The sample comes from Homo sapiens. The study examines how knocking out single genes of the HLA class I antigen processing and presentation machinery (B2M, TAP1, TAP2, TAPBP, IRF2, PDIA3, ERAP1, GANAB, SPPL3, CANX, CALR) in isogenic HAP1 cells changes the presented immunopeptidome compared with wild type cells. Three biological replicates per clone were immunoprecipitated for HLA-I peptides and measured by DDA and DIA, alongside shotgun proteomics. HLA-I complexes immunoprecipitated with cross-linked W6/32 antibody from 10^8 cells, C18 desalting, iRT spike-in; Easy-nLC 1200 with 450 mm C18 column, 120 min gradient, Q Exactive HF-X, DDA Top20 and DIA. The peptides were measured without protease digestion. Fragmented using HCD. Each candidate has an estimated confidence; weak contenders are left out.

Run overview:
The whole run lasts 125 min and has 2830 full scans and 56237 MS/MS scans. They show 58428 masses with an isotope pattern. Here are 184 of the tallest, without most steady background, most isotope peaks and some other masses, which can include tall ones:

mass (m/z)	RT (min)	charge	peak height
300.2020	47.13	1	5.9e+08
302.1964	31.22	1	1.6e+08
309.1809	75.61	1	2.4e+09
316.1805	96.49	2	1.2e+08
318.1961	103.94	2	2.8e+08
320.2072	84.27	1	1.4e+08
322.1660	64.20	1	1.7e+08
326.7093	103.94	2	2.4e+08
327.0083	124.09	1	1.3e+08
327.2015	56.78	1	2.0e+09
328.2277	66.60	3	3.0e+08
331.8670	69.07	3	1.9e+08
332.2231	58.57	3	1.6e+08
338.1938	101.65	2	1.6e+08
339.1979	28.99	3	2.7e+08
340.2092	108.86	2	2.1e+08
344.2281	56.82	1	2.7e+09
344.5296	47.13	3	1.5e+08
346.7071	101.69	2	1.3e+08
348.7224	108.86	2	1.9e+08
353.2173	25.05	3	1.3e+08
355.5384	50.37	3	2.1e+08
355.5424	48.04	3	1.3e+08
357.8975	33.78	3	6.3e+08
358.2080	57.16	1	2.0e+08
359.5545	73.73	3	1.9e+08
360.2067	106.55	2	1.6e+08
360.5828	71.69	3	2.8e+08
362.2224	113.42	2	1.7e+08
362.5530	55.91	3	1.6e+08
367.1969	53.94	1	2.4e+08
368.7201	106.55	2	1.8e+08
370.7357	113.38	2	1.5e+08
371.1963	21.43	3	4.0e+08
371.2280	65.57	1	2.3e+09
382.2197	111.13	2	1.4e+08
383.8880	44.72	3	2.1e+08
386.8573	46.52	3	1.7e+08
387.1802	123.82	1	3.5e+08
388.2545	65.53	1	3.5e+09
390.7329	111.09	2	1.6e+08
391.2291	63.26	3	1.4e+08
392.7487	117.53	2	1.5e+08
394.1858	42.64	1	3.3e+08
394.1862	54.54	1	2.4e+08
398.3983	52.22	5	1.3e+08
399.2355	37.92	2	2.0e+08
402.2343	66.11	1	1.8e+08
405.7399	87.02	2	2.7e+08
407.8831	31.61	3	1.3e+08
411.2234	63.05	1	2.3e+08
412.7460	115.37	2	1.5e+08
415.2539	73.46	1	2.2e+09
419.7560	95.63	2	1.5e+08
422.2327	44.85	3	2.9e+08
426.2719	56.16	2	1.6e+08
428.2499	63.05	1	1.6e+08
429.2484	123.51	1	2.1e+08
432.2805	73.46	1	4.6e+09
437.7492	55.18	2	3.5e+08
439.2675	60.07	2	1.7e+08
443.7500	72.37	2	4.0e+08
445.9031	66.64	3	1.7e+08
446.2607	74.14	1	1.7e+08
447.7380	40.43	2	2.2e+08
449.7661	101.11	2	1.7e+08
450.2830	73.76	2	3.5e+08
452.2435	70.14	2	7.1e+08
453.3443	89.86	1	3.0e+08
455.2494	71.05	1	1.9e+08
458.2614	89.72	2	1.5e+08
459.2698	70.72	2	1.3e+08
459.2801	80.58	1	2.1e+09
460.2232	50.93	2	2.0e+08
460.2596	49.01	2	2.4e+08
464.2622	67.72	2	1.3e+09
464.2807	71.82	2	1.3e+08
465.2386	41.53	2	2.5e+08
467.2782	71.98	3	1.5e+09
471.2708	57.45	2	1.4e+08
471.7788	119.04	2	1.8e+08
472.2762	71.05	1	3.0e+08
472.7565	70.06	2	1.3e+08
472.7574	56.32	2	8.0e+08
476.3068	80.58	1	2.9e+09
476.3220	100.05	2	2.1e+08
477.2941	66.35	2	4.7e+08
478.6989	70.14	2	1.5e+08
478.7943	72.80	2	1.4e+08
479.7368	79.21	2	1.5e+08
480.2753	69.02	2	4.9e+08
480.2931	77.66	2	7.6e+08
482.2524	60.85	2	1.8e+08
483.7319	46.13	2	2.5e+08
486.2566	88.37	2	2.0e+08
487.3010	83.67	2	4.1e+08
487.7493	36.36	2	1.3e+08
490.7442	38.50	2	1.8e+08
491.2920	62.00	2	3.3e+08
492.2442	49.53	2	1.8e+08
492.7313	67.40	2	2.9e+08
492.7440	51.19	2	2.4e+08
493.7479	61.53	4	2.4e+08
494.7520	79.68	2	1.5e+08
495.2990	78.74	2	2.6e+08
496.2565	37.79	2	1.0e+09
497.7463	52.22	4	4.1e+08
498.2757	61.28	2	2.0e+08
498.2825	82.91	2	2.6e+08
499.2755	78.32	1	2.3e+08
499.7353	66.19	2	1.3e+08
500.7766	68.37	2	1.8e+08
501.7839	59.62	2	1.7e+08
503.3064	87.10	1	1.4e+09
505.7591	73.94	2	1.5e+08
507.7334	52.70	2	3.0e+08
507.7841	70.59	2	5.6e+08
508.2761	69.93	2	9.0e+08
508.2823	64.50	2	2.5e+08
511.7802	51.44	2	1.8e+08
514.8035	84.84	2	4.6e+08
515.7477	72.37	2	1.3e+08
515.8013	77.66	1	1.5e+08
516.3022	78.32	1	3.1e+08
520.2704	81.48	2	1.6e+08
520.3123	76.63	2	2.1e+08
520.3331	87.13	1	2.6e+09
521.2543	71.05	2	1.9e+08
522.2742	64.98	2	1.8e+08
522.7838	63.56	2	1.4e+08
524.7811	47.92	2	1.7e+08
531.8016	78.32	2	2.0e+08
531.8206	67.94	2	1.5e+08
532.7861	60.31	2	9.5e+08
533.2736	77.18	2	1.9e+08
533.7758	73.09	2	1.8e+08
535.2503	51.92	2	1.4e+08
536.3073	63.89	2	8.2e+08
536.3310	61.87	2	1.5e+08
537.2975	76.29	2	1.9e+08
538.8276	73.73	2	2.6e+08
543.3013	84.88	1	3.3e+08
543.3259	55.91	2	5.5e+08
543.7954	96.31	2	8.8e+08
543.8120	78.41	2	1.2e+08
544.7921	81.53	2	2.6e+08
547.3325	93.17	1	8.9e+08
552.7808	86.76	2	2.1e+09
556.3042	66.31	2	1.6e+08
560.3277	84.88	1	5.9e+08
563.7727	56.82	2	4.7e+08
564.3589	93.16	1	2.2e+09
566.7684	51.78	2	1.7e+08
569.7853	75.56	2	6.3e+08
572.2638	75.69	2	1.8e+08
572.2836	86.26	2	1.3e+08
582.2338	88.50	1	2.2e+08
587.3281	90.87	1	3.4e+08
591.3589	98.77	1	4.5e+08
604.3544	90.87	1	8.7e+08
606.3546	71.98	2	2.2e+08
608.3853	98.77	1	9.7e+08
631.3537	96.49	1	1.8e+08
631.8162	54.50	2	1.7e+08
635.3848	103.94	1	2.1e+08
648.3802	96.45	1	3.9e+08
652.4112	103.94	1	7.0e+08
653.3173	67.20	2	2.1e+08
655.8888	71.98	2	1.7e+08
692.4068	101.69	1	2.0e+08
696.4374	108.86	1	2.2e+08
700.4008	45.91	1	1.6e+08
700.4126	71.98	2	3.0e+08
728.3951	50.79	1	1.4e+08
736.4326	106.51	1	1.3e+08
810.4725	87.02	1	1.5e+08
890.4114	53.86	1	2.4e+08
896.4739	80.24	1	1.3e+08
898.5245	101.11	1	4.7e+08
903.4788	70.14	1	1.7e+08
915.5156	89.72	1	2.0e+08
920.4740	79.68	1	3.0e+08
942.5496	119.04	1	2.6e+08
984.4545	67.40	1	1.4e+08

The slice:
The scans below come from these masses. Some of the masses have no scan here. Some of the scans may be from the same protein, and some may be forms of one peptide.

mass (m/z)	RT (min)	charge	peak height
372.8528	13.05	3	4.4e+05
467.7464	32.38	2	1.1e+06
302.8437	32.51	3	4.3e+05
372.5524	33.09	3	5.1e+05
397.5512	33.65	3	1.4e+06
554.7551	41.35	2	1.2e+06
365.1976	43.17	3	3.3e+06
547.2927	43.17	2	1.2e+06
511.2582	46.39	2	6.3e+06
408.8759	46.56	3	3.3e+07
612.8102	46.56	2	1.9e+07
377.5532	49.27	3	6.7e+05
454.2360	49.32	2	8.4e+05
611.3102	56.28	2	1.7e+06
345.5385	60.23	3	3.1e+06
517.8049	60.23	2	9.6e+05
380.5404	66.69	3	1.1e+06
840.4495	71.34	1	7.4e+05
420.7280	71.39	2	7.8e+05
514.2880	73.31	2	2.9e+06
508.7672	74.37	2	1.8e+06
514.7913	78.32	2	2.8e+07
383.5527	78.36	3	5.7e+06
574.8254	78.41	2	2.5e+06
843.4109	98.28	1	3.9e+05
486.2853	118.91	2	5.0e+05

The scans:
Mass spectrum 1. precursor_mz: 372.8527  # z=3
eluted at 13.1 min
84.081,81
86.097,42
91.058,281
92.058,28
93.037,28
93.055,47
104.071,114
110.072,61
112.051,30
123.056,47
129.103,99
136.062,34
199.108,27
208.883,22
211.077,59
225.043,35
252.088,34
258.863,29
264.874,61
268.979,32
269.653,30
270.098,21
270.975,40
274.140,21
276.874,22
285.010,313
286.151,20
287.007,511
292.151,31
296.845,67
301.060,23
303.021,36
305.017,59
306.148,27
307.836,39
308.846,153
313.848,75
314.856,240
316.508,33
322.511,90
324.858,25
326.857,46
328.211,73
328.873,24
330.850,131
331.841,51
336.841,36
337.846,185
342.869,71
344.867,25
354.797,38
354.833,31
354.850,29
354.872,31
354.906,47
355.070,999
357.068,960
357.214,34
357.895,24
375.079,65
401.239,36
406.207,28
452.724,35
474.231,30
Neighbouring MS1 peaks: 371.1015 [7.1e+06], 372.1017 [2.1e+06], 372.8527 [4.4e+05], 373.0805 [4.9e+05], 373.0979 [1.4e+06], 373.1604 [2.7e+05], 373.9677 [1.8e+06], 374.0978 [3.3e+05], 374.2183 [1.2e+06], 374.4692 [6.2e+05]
Best candidate: not identified

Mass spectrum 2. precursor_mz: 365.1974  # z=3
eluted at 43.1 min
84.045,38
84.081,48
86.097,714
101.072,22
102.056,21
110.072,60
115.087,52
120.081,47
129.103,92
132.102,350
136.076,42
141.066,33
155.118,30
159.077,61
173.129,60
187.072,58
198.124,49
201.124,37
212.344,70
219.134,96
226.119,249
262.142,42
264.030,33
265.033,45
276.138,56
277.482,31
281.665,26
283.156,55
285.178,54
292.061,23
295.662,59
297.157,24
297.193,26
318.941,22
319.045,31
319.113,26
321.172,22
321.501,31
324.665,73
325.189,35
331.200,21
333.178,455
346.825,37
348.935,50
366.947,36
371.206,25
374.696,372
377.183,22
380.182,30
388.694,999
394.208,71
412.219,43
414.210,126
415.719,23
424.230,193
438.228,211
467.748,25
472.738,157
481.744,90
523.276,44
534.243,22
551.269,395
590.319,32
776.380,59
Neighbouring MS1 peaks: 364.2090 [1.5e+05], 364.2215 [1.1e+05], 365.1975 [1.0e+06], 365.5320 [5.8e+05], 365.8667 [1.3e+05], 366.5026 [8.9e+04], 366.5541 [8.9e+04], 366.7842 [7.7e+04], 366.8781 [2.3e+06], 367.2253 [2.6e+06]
Best candidate: GEARHPQVSL
Assignment confidence: 0.99
Annotation: 84.05: E-H2O immonium | 86.10: L/I immonium | 101.07: Q immonium | 102.06: E immonium | 110.07: H immonium | 132.10: y1 | 159.08: a2 | 187.07: b2 | 198.12: PQ-CO internal | 201.12: y2-H2O | 219.13: y2 | 226.12: PQ internal | 276.14: b5++ | 324.67: b6++ | 325.19: PQV internal | 380.18: b7-NH3++ | 388.69: b7++ | 412.22: PQVS internal | 414.21: b4 | 438.23: b8++ | 472.74: b9-H2O++ | 481.74: b9++ | 523.28: a5 | 534.24: b5-NH3 | 551.27: b5 | 776.38: b7

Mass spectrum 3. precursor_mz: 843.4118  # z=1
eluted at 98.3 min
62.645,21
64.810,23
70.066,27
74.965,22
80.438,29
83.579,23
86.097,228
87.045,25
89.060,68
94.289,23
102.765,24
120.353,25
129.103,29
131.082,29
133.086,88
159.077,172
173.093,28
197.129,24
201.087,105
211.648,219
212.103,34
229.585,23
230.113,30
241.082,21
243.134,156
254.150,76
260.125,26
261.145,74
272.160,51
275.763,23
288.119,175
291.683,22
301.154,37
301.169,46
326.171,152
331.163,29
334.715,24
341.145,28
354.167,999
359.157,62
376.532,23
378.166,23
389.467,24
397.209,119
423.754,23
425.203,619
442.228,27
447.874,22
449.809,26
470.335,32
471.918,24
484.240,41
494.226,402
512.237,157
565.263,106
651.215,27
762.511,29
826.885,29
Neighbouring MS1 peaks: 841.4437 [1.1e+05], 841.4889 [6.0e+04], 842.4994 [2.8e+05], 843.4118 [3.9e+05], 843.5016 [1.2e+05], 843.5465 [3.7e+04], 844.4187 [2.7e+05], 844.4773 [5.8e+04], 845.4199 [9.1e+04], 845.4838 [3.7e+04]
Best candidate: (pyro)-QELASAEL
Assignment confidence: 0.98
Annotation: 86.10: L/I immonium | 131.08: AS-CO internal | 159.08: AS internal | 173.09: AE-CO internal | 201.09: AE internal | 212.10: ASA-H2O internal | 230.11: ASA internal | 241.08: b2 | 243.13: y2-H2O | 254.15: LAS-H2O internal | 261.15: y2 | 272.16: LAS internal | 288.12: SAE internal | 326.17: a3 | 354.17: b3 | 359.16: ASAE internal | 397.21: a4 | 425.20: b4 | 484.24: a5 | 494.23: b5-H2O | 512.24: b5 | 565.26: b6-H2O

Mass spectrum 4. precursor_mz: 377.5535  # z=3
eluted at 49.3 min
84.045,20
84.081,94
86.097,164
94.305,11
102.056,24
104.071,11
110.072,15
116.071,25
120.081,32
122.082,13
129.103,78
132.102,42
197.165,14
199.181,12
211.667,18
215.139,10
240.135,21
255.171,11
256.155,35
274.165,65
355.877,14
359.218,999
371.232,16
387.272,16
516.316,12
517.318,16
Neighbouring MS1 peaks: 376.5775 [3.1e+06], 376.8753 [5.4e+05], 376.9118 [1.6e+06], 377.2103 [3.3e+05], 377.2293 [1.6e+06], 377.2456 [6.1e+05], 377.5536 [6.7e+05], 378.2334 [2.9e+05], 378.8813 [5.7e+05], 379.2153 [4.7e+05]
Best candidate: KELEGKINSL
Assignment confidence: 0.60
Annotation: 84.05: E-H2O immonium | 84.08: K-NH3 immonium | 86.10: L/I immonium | 102.06: E immonium | 132.10: y1 | 240.14: b2-H2O | 371.23: b3

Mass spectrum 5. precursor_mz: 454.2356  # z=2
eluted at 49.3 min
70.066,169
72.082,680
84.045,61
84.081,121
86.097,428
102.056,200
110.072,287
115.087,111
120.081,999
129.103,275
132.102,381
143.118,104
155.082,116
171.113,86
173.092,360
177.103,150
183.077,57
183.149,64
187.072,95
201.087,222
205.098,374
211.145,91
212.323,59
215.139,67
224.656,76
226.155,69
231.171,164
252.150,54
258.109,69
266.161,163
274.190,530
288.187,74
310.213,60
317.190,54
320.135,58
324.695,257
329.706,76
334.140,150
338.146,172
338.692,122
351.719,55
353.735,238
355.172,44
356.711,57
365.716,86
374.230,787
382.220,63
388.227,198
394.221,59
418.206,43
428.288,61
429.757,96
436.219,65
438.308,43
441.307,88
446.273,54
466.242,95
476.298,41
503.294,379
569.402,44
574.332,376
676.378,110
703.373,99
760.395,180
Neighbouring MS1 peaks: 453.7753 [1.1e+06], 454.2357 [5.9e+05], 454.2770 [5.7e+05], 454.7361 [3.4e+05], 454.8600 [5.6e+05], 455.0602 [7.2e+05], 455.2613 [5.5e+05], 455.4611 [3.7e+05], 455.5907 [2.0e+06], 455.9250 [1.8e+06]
Best candidate: FGEAGGRTL
Assignment confidence: 0.99
Annotation: 84.05: E-H2O immonium | 86.10: L/I immonium | 102.06: E immonium | 120.08: F immonium | 132.10: y1 | 177.10: a2 | 205.10: b2 | 215.14: y2-H2O | 252.15: y5++ | 258.11: GEA internal | 334.14: b3 | 446.27: y4 | 503.29: y5 | 574.33: y6 | 703.37: y7 | 760.40: y8

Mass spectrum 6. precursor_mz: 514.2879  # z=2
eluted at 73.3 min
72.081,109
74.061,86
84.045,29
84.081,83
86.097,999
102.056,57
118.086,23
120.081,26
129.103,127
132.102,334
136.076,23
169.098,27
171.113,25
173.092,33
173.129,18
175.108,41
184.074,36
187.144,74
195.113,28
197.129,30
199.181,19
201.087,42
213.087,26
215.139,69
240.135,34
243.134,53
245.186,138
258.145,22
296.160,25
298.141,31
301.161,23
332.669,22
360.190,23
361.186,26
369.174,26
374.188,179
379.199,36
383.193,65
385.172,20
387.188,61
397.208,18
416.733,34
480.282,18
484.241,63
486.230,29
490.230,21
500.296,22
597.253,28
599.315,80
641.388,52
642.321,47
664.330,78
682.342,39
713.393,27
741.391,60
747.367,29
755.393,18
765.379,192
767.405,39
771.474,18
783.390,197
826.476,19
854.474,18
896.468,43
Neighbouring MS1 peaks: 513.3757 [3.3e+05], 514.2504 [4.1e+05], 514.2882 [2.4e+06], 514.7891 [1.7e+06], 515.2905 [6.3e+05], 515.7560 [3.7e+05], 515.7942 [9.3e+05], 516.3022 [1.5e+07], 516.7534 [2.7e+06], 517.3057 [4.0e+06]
Best candidate: KEEPPTTLL
Assignment confidence: 0.95
Annotation: 74.06: T immonium | 84.05: E-H2O immonium | 84.08: K-NH3 immonium | 86.10: L/I immonium | 102.06: E immonium | 132.10: y1 | 187.14: TL-CO internal | 195.11: PP internal | 197.13: TL-H2O internal | 215.14: TL internal | 240.14: b2-H2O | 245.19: y2 | 258.15: b2 | 296.16: PPT internal | 332.67: b6-H2O++ | 369.17: b3-H2O | 383.19: b7-H2O++ | 387.19: b3 | 397.21: PPTT internal | 484.24: b4 | 641.39: y6 | 664.33: b6-H2O | 682.34: b6 | 755.39: a7 | 765.38: b7-H2O | 783.39: b7 | 896.47: b8

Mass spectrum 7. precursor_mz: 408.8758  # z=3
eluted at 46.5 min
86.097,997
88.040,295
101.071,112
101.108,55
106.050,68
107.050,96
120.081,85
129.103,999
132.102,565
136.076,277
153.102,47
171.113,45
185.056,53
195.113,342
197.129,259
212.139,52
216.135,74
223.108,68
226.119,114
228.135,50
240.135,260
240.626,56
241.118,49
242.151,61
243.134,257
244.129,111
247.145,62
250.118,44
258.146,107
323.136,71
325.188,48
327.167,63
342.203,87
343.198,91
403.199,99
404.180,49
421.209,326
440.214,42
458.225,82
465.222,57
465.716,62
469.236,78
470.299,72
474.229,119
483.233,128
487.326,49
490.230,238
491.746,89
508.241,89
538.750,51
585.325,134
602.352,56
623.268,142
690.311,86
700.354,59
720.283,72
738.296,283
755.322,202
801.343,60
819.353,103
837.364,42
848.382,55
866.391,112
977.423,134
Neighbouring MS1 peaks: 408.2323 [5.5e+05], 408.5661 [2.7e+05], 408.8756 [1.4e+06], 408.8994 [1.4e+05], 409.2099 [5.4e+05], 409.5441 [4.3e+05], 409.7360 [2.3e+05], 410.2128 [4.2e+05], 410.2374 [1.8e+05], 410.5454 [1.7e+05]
Best candidate: KEYSDDKVQL
Assignment confidence: 0.99
Annotation: 86.10: L/I immonium | 88.04: D immonium | 101.07: Q immonium | 101.11: a1 | 132.10: y1 | 136.08: Y immonium | 216.14: DK-CO internal | 228.14: VQ internal | 240.14: b2-H2O | 241.12: b2-NH3 | 242.15: y2-H2O | 243.13: y2-NH3 | 244.13: DK internal | 258.15: b2 | 342.20: y3-NH3 | 343.20: DKV internal | 403.20: precursor-NH3+++ | 404.18: b3-NH3 | 421.21: b3 | 458.23: DDKV internal | 470.30: y4-NH3 | 474.23: b8-H2O++ | 483.23: b8++ | 487.33: y4 | 490.23: b4-H2O | 508.24: b4 | 538.75: b9-NH3++ | 585.33: y5-NH3 | 602.35: y5 | 623.27: b5 | 700.35: y6-NH3 | 720.28: b6-H2O | 738.30: b6 | 848.38: b7-H2O | 866.39: b7

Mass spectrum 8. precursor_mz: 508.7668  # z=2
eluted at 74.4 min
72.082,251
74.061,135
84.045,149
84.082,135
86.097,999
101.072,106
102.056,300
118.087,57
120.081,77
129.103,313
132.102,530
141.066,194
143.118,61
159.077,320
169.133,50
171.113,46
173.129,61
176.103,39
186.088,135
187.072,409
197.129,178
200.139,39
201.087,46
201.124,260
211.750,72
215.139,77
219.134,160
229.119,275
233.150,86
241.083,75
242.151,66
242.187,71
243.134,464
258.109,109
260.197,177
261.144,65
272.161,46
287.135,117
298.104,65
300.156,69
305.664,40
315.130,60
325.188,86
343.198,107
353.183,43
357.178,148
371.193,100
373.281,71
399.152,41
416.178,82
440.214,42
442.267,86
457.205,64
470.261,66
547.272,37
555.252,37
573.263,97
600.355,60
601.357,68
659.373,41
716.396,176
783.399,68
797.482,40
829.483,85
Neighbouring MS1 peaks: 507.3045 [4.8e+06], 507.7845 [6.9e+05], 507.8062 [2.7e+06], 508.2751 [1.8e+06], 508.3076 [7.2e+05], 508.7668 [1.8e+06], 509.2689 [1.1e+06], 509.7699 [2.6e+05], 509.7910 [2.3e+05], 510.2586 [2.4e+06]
Best candidate: VEAGITGQEL
Assignment confidence: 0.99
Annotation: 72.08: V immonium | 74.06: T immonium | 84.05: E-H2O immonium | 86.10: L/I immonium | 101.07: Q immonium | 102.06: E immonium | 132.10: y1 | 201.12: a2 | 229.12: b2 | 242.15: AGI internal | 243.13: y2-H2O | 258.11: EAG internal | 261.14: y2 | 272.16: a3 | 287.14: TGQ internal | 300.16: b3 | 315.13: GQE internal | 343.20: AGIT internal | 357.18: b4 | 371.19: y3-H2O | 416.18: TGQE internal | 442.27: a5 | 470.26: b5 | 547.27: y5

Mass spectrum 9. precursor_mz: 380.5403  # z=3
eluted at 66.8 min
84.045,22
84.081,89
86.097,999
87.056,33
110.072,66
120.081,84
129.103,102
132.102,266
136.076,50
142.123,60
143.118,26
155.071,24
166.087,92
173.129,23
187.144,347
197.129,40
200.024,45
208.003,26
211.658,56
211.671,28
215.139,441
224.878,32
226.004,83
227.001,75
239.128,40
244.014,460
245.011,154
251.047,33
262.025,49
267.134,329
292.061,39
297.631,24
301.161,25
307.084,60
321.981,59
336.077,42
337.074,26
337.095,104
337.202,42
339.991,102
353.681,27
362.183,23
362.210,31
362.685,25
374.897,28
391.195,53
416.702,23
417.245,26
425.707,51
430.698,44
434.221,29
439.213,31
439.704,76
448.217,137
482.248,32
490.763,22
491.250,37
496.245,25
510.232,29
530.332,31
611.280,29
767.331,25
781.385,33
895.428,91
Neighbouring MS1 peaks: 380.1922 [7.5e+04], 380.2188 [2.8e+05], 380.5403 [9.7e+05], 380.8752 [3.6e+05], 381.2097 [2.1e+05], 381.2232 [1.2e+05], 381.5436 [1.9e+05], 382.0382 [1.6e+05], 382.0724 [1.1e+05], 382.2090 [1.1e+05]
Best candidate: KEDHTLGNII
Assignment confidence: 0.99
Annotation: 84.05: E-H2O immonium | 84.08: K-NH3 immonium | 86.10: L/I immonium | 87.06: N immonium | 110.07: H immonium | 132.10: y1 | 297.63: b5-NH3++ | 353.68: b6-H2O++ | 362.69: b6++ | 391.20: b7++ | 439.21: b8-H2O++ | 439.70: b8-NH3++ | 448.22: b8++ | 496.25: b9-NH3++ | 510.23: b4 | 611.28: b5 | 781.39: b7 | 895.43: b8

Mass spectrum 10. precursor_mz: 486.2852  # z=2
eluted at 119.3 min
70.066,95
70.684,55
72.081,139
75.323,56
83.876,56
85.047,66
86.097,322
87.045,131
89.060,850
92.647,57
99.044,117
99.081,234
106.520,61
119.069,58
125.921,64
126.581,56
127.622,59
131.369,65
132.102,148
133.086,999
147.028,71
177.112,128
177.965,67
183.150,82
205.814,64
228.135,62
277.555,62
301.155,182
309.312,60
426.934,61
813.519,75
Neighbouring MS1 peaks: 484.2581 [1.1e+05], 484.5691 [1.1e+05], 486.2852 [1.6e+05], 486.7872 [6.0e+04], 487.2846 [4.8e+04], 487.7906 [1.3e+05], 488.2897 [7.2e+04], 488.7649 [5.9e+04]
Best candidate: no reliable match

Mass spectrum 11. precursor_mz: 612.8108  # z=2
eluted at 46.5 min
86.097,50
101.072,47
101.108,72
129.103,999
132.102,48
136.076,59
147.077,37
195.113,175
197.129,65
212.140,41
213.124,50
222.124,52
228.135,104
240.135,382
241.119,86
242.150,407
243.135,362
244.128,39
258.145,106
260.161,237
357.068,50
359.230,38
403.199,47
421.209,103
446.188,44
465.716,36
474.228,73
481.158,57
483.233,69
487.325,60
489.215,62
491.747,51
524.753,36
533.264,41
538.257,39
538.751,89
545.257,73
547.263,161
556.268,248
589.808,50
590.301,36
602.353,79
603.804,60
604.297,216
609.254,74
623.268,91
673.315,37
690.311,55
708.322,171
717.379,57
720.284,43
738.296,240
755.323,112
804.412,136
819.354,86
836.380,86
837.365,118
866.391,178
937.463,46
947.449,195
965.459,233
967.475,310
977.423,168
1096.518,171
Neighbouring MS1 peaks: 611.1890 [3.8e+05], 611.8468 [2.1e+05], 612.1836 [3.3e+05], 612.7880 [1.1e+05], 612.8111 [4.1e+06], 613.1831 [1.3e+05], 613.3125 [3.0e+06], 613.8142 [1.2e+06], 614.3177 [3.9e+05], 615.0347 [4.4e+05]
The same neutral mass as scan 7, in a different charge state and at about the same time. Shared peaks include that scan's b3, b5, b6, b7, b8++, y1, y4 and y5.
Best candidate: KEYSDDKVQL
Assignment confidence: 0.99
Annotation: 86.10: L/I immonium | 101.07: Q immonium | 101.11: a1 | 132.10: y1 | 136.08: Y immonium | 228.14: VQ internal | 240.14: b2-H2O | 241.12: b2-NH3 | 242.15: y2-H2O | 243.14: y2-NH3 | 244.13: DK internal | 258.15: b2 | 260.16: y2 | 359.23: y3 | 403.20: b3-H2O | 421.21: b3 | 446.19: SDDK internal | 474.23: b8-H2O++ | 481.16: YSDD internal | 483.23: b8++ | 487.33: y4 | 538.26: b9-H2O++ | 538.75: b9-NH3++ | 547.26: b9++ | 602.35: y5 | 603.80: precursor-H2O++ | 604.30: precursor-NH3++ | 623.27: b5 | 717.38: y6 | 720.28: b6-H2O | 738.30: b6 | 804.41: y7 | 866.39: b7 | 937.46: a8 | 947.45: b8-H2O | 965.46: b8 | 967.48: y8 | 1096.52: y9

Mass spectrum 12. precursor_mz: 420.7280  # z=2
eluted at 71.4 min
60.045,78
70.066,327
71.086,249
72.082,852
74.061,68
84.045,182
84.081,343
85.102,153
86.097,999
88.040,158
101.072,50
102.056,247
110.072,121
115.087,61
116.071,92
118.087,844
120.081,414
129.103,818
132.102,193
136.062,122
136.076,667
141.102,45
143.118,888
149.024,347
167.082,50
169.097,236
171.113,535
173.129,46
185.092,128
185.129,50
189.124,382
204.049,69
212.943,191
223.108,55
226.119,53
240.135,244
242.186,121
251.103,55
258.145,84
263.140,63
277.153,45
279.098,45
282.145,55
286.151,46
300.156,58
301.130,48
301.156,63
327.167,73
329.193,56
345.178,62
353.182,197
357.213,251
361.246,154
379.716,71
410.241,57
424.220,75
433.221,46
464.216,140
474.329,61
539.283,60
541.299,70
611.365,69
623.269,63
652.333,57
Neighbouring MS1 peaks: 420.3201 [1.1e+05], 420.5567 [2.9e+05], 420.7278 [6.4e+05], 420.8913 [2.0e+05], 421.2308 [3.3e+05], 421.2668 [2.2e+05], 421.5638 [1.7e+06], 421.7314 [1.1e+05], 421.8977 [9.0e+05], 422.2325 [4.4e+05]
Best candidate: GLEPSPAAV
Assignment confidence: 0.98
Annotation: 60.05: S immonium | 70.07: P immonium | 72.08: V immonium | 84.05: E-H2O immonium | 86.10: L/I immonium | 102.06: E immonium | 118.09: y1 | 141.10: PA-CO internal | 143.12: a2 | 167.08: PS-H2O internal | 169.10: PA internal | 171.11: b2 | 185.09: PS internal | 189.12: y2 | 240.14: PAA internal | 282.15: b3-H2O | 300.16: b3 | 327.17: SPAA internal | 353.18: PSPA internal | 357.21: y4 | 424.22: PSPAA internal | 541.30: y6 | 652.33: b7

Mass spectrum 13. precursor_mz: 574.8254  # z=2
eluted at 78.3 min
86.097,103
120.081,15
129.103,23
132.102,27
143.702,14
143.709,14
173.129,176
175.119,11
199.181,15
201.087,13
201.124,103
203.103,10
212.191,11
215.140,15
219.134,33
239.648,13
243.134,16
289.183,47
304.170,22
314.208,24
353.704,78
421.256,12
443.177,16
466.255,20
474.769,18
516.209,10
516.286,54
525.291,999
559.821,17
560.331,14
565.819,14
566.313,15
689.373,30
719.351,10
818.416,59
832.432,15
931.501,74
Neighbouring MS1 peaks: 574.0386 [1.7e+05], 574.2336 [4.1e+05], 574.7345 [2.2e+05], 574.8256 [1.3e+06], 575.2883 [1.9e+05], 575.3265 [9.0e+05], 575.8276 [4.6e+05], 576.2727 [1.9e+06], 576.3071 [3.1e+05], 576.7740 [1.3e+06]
Best candidate: SLLEERFRV
Assignment confidence: 0.99
Annotation: 86.10: L/I immonium | 120.08: F immonium | 173.13: a2 | 201.12: b2 | 289.18: y4++ | 314.21: b3 | 353.70: y5++ | 421.26: y3 | 466.26: y7-NH3++ | 474.77: y7++ | 516.29: b8++ | 560.33: y4-NH3 | 565.82: precursor-H2O++ | 566.31: precursor-NH3++ | 689.37: y5-NH3 | 818.42: y6-NH3 | 931.50: y7-NH3

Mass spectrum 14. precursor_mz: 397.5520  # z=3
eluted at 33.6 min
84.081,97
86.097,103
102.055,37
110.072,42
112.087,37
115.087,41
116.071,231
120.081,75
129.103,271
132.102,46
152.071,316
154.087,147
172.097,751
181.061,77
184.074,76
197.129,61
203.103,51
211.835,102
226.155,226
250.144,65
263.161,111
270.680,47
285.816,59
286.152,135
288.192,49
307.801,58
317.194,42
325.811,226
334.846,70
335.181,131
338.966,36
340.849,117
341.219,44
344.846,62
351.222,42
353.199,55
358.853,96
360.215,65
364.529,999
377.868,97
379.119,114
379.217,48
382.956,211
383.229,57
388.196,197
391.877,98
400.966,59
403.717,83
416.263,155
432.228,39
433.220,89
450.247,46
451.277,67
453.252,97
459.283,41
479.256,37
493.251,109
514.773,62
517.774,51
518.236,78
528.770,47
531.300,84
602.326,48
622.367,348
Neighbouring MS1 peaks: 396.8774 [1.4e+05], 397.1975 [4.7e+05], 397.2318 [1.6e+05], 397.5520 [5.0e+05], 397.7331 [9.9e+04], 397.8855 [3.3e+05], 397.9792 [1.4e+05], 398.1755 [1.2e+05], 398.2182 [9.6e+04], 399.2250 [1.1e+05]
Best candidate: REFRADARAV
Assignment confidence: 0.90
Annotation: 102.06: E immonium | 112.09: R-NH3 immonium | 120.08: F immonium | 286.15: b2 | 388.20: b6++ | 391.88: precursor-NH3+++ | 416.26: y4 | 433.22: b3 | 453.25: y8++ | 493.25: b8-NH3++ | 517.77: y9++ | 528.77: b9-NH3++ | 602.33: y6

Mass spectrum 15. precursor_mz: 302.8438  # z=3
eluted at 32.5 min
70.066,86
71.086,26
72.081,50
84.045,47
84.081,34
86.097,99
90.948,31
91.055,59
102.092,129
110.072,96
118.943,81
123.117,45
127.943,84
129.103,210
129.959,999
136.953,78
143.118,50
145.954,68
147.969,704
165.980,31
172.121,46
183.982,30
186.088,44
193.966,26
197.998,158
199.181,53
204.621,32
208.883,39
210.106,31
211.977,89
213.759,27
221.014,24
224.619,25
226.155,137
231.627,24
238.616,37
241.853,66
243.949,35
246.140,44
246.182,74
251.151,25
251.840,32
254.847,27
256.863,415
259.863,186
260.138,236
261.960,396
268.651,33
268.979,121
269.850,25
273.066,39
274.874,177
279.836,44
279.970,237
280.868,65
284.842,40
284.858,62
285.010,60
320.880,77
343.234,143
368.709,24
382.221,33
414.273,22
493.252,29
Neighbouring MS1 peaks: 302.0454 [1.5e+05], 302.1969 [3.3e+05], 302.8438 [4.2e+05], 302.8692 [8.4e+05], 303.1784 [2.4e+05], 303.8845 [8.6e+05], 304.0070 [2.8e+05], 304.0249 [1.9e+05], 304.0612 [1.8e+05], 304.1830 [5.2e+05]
Best candidate: GLHGQAPKV
Assignment confidence: 0.90
Annotation: 70.07: P immonium | 72.08: V immonium | 84.05: Q-NH3 immonium | 84.08: K-NH3 immonium | 86.10: L/I immonium | 110.07: H immonium | 143.12: a2 | 172.12: y3++ | 238.62: b5-NH3++ | 246.14: y7+++ | 246.18: y2 | 343.23: y3 | 368.71: y7++ | 414.27: y4 | 493.25: b5

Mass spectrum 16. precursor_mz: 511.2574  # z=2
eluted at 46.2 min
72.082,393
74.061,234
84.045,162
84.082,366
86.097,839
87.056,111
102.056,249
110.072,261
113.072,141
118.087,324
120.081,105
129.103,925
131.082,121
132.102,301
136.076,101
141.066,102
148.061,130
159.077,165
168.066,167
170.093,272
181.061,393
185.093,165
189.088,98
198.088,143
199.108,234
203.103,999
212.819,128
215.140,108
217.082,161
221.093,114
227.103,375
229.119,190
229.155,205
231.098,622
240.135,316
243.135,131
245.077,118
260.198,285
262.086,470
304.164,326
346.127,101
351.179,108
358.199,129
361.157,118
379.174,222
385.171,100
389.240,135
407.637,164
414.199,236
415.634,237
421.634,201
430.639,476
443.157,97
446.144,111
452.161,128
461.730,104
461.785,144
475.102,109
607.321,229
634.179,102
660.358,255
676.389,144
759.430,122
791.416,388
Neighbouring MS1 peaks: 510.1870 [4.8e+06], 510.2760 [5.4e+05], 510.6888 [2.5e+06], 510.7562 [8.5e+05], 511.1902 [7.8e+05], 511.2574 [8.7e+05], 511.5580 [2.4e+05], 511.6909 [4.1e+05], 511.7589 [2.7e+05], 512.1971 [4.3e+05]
Best candidate: TEDTSVEKL
Assignment confidence: 0.99
Annotation: 72.08: V immonium | 74.06: a1 | 84.05: E-H2O immonium | 84.08: K-NH3 immonium | 86.10: L/I immonium | 102.06: E immonium | 132.10: y1 | 203.10: a2 | 231.10: b2 | 260.20: y2 | 346.13: b3 | 389.24: y3 | 676.39: y6 | 791.42: y7

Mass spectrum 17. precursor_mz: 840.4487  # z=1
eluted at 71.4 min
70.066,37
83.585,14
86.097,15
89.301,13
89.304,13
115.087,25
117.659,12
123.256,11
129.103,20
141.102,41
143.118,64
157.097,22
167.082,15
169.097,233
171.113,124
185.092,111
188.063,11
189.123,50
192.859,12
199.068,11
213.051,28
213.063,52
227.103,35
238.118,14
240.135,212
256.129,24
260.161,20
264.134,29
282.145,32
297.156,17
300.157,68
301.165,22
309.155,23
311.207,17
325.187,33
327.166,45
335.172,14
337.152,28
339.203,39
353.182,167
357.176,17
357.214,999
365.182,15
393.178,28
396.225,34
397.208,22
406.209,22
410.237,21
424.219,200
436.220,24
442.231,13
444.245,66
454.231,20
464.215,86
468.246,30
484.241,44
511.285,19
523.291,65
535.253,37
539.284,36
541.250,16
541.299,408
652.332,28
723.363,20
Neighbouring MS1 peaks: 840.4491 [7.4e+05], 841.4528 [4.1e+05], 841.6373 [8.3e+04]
Same neutral mass as scan 12, at another charge and at about the same time. The peaks in common include that scan's b2, b3, b7, y2, y4 and y6.
Best candidate: GLEPSPAAV
Assignment confidence: 0.99
Annotation: 70.07: P immonium | 86.10: L/I immonium | 141.10: PA-CO internal | 143.12: a2 | 157.10: PS-CO internal | 167.08: PS-H2O internal | 169.10: PA internal | 171.11: b2 | 185.09: PS internal | 189.12: y2 | 227.10: EP internal | 238.12: SPA-H2O internal | 240.14: PAA internal | 256.13: SPA internal | 260.16: y3 | 264.13: PSP-H2O internal | 282.15: PSP internal | 300.16: b3 | 327.17: SPAA internal | 339.20: y4-H2O | 353.18: PSPA internal | 357.21: y4 | 397.21: b4 | 424.22: PSPAA internal | 444.25: y5 | 484.24: b5 | 523.29: y6-H2O | 541.30: y6 | 652.33: b7 | 723.36: b8

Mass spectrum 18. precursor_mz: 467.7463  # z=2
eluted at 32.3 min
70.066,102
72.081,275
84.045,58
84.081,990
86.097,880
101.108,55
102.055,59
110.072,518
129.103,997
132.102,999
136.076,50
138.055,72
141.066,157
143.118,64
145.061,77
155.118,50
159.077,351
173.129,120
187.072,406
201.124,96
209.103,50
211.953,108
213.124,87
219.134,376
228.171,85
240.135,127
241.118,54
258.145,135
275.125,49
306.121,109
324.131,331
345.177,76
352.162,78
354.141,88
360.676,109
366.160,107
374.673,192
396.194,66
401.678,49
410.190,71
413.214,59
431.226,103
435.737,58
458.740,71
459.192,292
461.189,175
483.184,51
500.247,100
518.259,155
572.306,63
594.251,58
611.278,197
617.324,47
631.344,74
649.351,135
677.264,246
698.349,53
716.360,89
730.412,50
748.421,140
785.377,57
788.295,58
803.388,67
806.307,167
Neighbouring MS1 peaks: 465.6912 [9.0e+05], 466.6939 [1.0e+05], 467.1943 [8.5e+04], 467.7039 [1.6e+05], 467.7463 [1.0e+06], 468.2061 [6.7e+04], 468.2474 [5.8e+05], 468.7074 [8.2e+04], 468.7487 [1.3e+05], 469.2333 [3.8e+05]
Best candidate: GEVKGTSGSL
Assignment confidence: 0.99
Annotation: 72.08: V immonium | 84.05: E-H2O immonium | 84.08: K-NH3 immonium | 86.10: L/I immonium | 101.11: K immonium | 102.06: E immonium | 132.10: y1 | 159.08: a2 | 187.07: b2 | 201.12: y2-H2O | 219.13: y2 | 258.15: a3 | 345.18: y4-H2O | 458.74: precursor-H2O++ | 572.31: b6 | 631.34: y7-H2O | 649.35: y7 | 698.35: b8-H2O | 716.36: b8 | 730.41: y8-H2O | 748.42: y8 | 785.38: b9-H2O | 803.39: b9

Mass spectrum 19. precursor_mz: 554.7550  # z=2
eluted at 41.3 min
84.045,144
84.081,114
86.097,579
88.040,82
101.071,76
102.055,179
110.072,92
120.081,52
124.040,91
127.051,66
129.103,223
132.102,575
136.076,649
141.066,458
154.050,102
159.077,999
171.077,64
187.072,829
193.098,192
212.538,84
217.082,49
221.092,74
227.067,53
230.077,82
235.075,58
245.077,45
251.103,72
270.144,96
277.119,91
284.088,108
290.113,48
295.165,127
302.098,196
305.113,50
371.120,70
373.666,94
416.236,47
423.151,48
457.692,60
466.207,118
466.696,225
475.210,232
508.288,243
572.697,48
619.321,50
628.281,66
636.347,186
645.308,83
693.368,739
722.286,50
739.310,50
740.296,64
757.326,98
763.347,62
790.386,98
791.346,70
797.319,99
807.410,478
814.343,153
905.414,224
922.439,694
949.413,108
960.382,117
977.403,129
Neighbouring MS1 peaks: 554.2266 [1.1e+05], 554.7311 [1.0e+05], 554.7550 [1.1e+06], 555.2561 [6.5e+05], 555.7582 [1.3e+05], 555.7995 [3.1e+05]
Best candidate: GEDNGQRGYL
Assignment confidence: 0.99
Annotation: 84.05: E-H2O immonium | 86.10: L/I immonium | 88.04: D immonium | 101.07: Q immonium | 102.06: E immonium | 132.10: y1 | 136.08: Y immonium | 159.08: a2 | 187.07: b2 | 193.10: GY-CO internal | 217.08: ED-CO internal | 221.09: GY internal | 227.07: ED-H2O internal | 230.08: DN internal | 245.08: ED internal | 284.09: b3-H2O | 295.17: y2 | 302.10: b3 | 508.29: y4 | 619.32: y5-NH3 | 636.35: y5 | 693.37: y6 | 739.31: b7-H2O | 740.30: b7-NH3 | 757.33: b7 | 790.39: y7-NH3 | 797.32: b8-NH3 | 807.41: y7 | 814.34: b8 | 905.41: y8-NH3 | 922.44: y8 | 949.41: a9 | 960.38: b9-NH3 | 977.40: b9

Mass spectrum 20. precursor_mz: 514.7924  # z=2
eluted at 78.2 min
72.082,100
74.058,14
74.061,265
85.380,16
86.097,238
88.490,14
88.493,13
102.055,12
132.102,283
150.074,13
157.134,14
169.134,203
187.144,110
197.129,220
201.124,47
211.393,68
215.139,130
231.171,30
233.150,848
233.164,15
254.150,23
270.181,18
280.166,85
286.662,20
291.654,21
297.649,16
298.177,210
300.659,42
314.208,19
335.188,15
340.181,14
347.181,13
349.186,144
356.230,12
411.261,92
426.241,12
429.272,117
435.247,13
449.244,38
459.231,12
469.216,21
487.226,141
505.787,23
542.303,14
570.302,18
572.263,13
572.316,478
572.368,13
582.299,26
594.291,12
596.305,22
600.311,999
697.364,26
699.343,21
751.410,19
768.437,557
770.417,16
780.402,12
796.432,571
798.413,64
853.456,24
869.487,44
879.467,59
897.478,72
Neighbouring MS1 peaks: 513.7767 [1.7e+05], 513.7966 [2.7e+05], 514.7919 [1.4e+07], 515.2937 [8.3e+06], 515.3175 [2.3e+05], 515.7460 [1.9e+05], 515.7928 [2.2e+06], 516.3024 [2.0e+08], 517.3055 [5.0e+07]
Best candidate: REGGSIPVTL
Assignment confidence: 0.98
Annotation: 72.08: V immonium | 74.06: T immonium | 86.10: L/I immonium | 102.06: E immonium | 132.10: y1 | 169.13: PV-CO internal | 197.13: PV internal | 201.12: SI internal | 215.14: y2-H2O | 233.15: y2 | 280.17: SIP-H2O internal | 291.65: b6-H2O++ | 298.18: SIP internal | 300.66: b6++ | 314.21: y3-H2O | 340.18: b7-H2O++ | 349.19: b7++ | 411.26: y4-H2O | 429.27: y4 | 449.24: b9++ | 459.23: a5 | 469.22: b5-H2O | 487.23: b5 | 505.79: precursor-H2O++ | 572.32: a6 | 582.30: b6-H2O | 600.31: b6 | 697.36: b7 | 768.44: a8 | 796.43: b8 | 869.49: a9 | 879.47: b9-H2O | 897.48: b9

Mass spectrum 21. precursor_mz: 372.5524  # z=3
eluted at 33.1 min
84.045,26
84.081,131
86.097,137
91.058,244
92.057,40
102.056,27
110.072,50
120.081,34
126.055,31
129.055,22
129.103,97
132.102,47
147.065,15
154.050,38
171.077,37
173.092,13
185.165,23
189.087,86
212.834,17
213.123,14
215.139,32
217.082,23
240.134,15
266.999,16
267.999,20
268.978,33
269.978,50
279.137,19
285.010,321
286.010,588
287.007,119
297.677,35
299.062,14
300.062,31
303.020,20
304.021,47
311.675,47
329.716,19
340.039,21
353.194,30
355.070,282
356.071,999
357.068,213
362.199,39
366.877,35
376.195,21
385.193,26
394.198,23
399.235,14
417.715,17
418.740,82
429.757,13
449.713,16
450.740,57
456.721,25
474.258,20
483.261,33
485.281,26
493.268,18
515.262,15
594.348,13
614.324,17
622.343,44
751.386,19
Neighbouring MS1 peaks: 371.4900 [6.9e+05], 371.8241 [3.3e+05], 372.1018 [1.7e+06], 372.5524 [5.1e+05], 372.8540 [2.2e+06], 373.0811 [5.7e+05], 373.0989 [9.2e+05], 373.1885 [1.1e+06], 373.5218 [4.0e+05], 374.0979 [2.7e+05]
Best candidate: KEAELREKL
Assignment confidence: 0.90
Annotation: 84.05: E-H2O immonium | 84.08: K-NH3 immonium | 86.10: L/I immonium | 102.06: E immonium | 132.10: y1 | 240.13: b2-H2O | 329.72: y5++ | 366.88: precursor-NH3+++ | 429.76: y7++ | 485.28: y8-H2O++

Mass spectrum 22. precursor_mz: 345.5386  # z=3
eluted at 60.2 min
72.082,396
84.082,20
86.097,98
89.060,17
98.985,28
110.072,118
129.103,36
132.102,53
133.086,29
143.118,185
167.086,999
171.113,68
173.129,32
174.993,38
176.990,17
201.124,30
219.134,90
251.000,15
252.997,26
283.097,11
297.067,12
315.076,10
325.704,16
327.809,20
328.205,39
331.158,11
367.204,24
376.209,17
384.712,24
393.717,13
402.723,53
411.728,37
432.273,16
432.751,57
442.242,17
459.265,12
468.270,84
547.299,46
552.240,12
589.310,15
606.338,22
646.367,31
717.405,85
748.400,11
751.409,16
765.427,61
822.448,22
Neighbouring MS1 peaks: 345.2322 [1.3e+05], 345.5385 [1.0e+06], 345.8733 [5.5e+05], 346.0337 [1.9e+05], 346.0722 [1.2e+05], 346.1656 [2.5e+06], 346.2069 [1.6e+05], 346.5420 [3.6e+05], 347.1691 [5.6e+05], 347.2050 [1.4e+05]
Best candidate: VAVDRFKSL
Assignment confidence: 0.99
Annotation: 72.08: V immonium | 84.08: K-NH3 immonium | 86.10: L/I immonium | 132.10: y1 | 143.12: a2 | 171.11: b2 | 201.12: y2-H2O | 219.13: y2 | 325.70: y5++ | 432.27: RFK internal | 432.75: y7++ | 442.24: AVDR internal | 459.27: y8-H2O++ | 468.27: y8++ | 547.30: DRFK internal | 748.40: y6-NH3 | 765.43: y6

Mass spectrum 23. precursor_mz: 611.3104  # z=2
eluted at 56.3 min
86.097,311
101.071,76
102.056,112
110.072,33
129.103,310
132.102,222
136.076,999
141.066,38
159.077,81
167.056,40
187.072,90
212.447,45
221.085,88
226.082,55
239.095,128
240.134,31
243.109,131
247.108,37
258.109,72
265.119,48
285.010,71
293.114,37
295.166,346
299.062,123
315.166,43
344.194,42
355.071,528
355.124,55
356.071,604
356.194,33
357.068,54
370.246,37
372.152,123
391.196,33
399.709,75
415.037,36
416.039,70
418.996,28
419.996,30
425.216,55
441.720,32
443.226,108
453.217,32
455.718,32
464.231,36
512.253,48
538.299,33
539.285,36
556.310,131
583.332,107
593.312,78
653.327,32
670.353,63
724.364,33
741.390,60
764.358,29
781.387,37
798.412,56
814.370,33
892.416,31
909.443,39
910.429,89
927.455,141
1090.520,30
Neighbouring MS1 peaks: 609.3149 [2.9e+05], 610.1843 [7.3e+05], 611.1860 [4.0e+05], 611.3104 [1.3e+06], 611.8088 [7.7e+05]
Best candidate: GEKQINQEYL
Assignment confidence: 0.99
Annotation: 86.10: L/I immonium | 101.07: Q immonium | 102.06: E immonium | 132.10: y1 | 136.08: Y immonium | 159.08: a2 | 187.07: b2 | 243.11: NQ internal | 258.11: QE internal | 265.12: EY-CO internal | 293.11: EY internal | 295.17: y2 | 315.17: b3 | 356.19: QIN internal | 370.25: KQI internal | 372.15: NQE internal | 391.20: b7-NH3++ | 399.71: b7++ | 425.22: b4-H2O | 443.23: b4 | 455.72: b8-NH3++ | 464.23: b8++ | 538.30: b5-H2O | 539.29: b5-NH3 | 556.31: b5 | 653.33: b6-NH3 | 670.35: b6 | 781.39: b7-NH3 | 798.41: b7 | 909.44: b8-H2O | 910.43: b8-NH3 | 927.46: b8 | 1090.52: b9

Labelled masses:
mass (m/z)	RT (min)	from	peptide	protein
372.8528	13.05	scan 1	unassigned	-
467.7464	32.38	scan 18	GEVKGTSGSL	DIP2B
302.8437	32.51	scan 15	GLHGQAPKV	GTF2IRD1
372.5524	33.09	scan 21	KEAELREKL	GCC2
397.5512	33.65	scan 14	REFRADARAV	UBAC1
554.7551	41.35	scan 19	GEDNGQRGYL	AGPS
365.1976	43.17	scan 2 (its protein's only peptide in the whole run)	GEARHPQVSL	MAMLD1 (rests on one peptide)
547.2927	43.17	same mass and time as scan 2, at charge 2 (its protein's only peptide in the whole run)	GEARHPQVSL	MAMLD1 (rests on one peptide)
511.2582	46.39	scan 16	TEDTSVEKL	UBAC1
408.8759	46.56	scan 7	KEYSDDKVQL	ING5
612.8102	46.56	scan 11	KEYSDDKVQL	ING5
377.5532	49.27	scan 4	KELEGKINSL (uncertain)	GCC2, if the peptide is right
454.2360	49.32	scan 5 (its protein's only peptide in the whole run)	FGEAGGRTL	WDR48 (rests on one peptide)
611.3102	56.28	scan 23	GEKQINQEYL	TPRKB
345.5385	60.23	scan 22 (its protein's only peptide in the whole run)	VAVDRFKSL	ABCC5 (rests on one peptide)
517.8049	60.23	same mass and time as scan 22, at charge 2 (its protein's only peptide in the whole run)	VAVDRFKSL	ABCC5 (rests on one peptide)
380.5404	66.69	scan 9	KEDHTLGNII	POLR2J (or a close relative)
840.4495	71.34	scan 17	GLEPSPAAV	DIP2B
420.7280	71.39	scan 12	GLEPSPAAV	DIP2B
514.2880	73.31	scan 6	KEEPPTTLL	NAA15
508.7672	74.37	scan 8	VEAGITGQEL	AGPS
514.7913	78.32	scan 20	REGGSIPVTL	CNDP2
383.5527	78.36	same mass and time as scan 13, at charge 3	SLLEERFRV	POLR2J
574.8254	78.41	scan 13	SLLEERFRV	POLR2J
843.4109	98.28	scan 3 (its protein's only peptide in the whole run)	(pyro)-QELASAEL	ZNF512 (rests on one peptide)
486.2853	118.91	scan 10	unassigned	-

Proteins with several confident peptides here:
- Scans 8 and 19: 2 peptides of Alkyldihydroxyacetonephosphate synthase, peroxisomal (AGPS, O00116). These scans cover residues 278-287 and 497-506 of its 658 residues.
- Scans 9 and 13: 2 peptides of DNA-directed RNA polymerase II subunit RPB11-a (POLR2J, P52435). These scans cover residues 37-46 and 99-107 of its 117 residues. 1 of the peptides could also come from a close relative.
- Scans 12, 17 and 18: 2 peptides of Disco-interacting protein 2 homolog B (DIP2B, Q9P265). These scans cover residues 5-13 and 195-204 of its 1576 residues.
- Scans 14 and 16: 2 peptides of Ubiquitin-associated domain-containing protein 1 (UBAC1, Q9BSL1). These scans cover residues 31-39 and 285-294 of its 405 residues.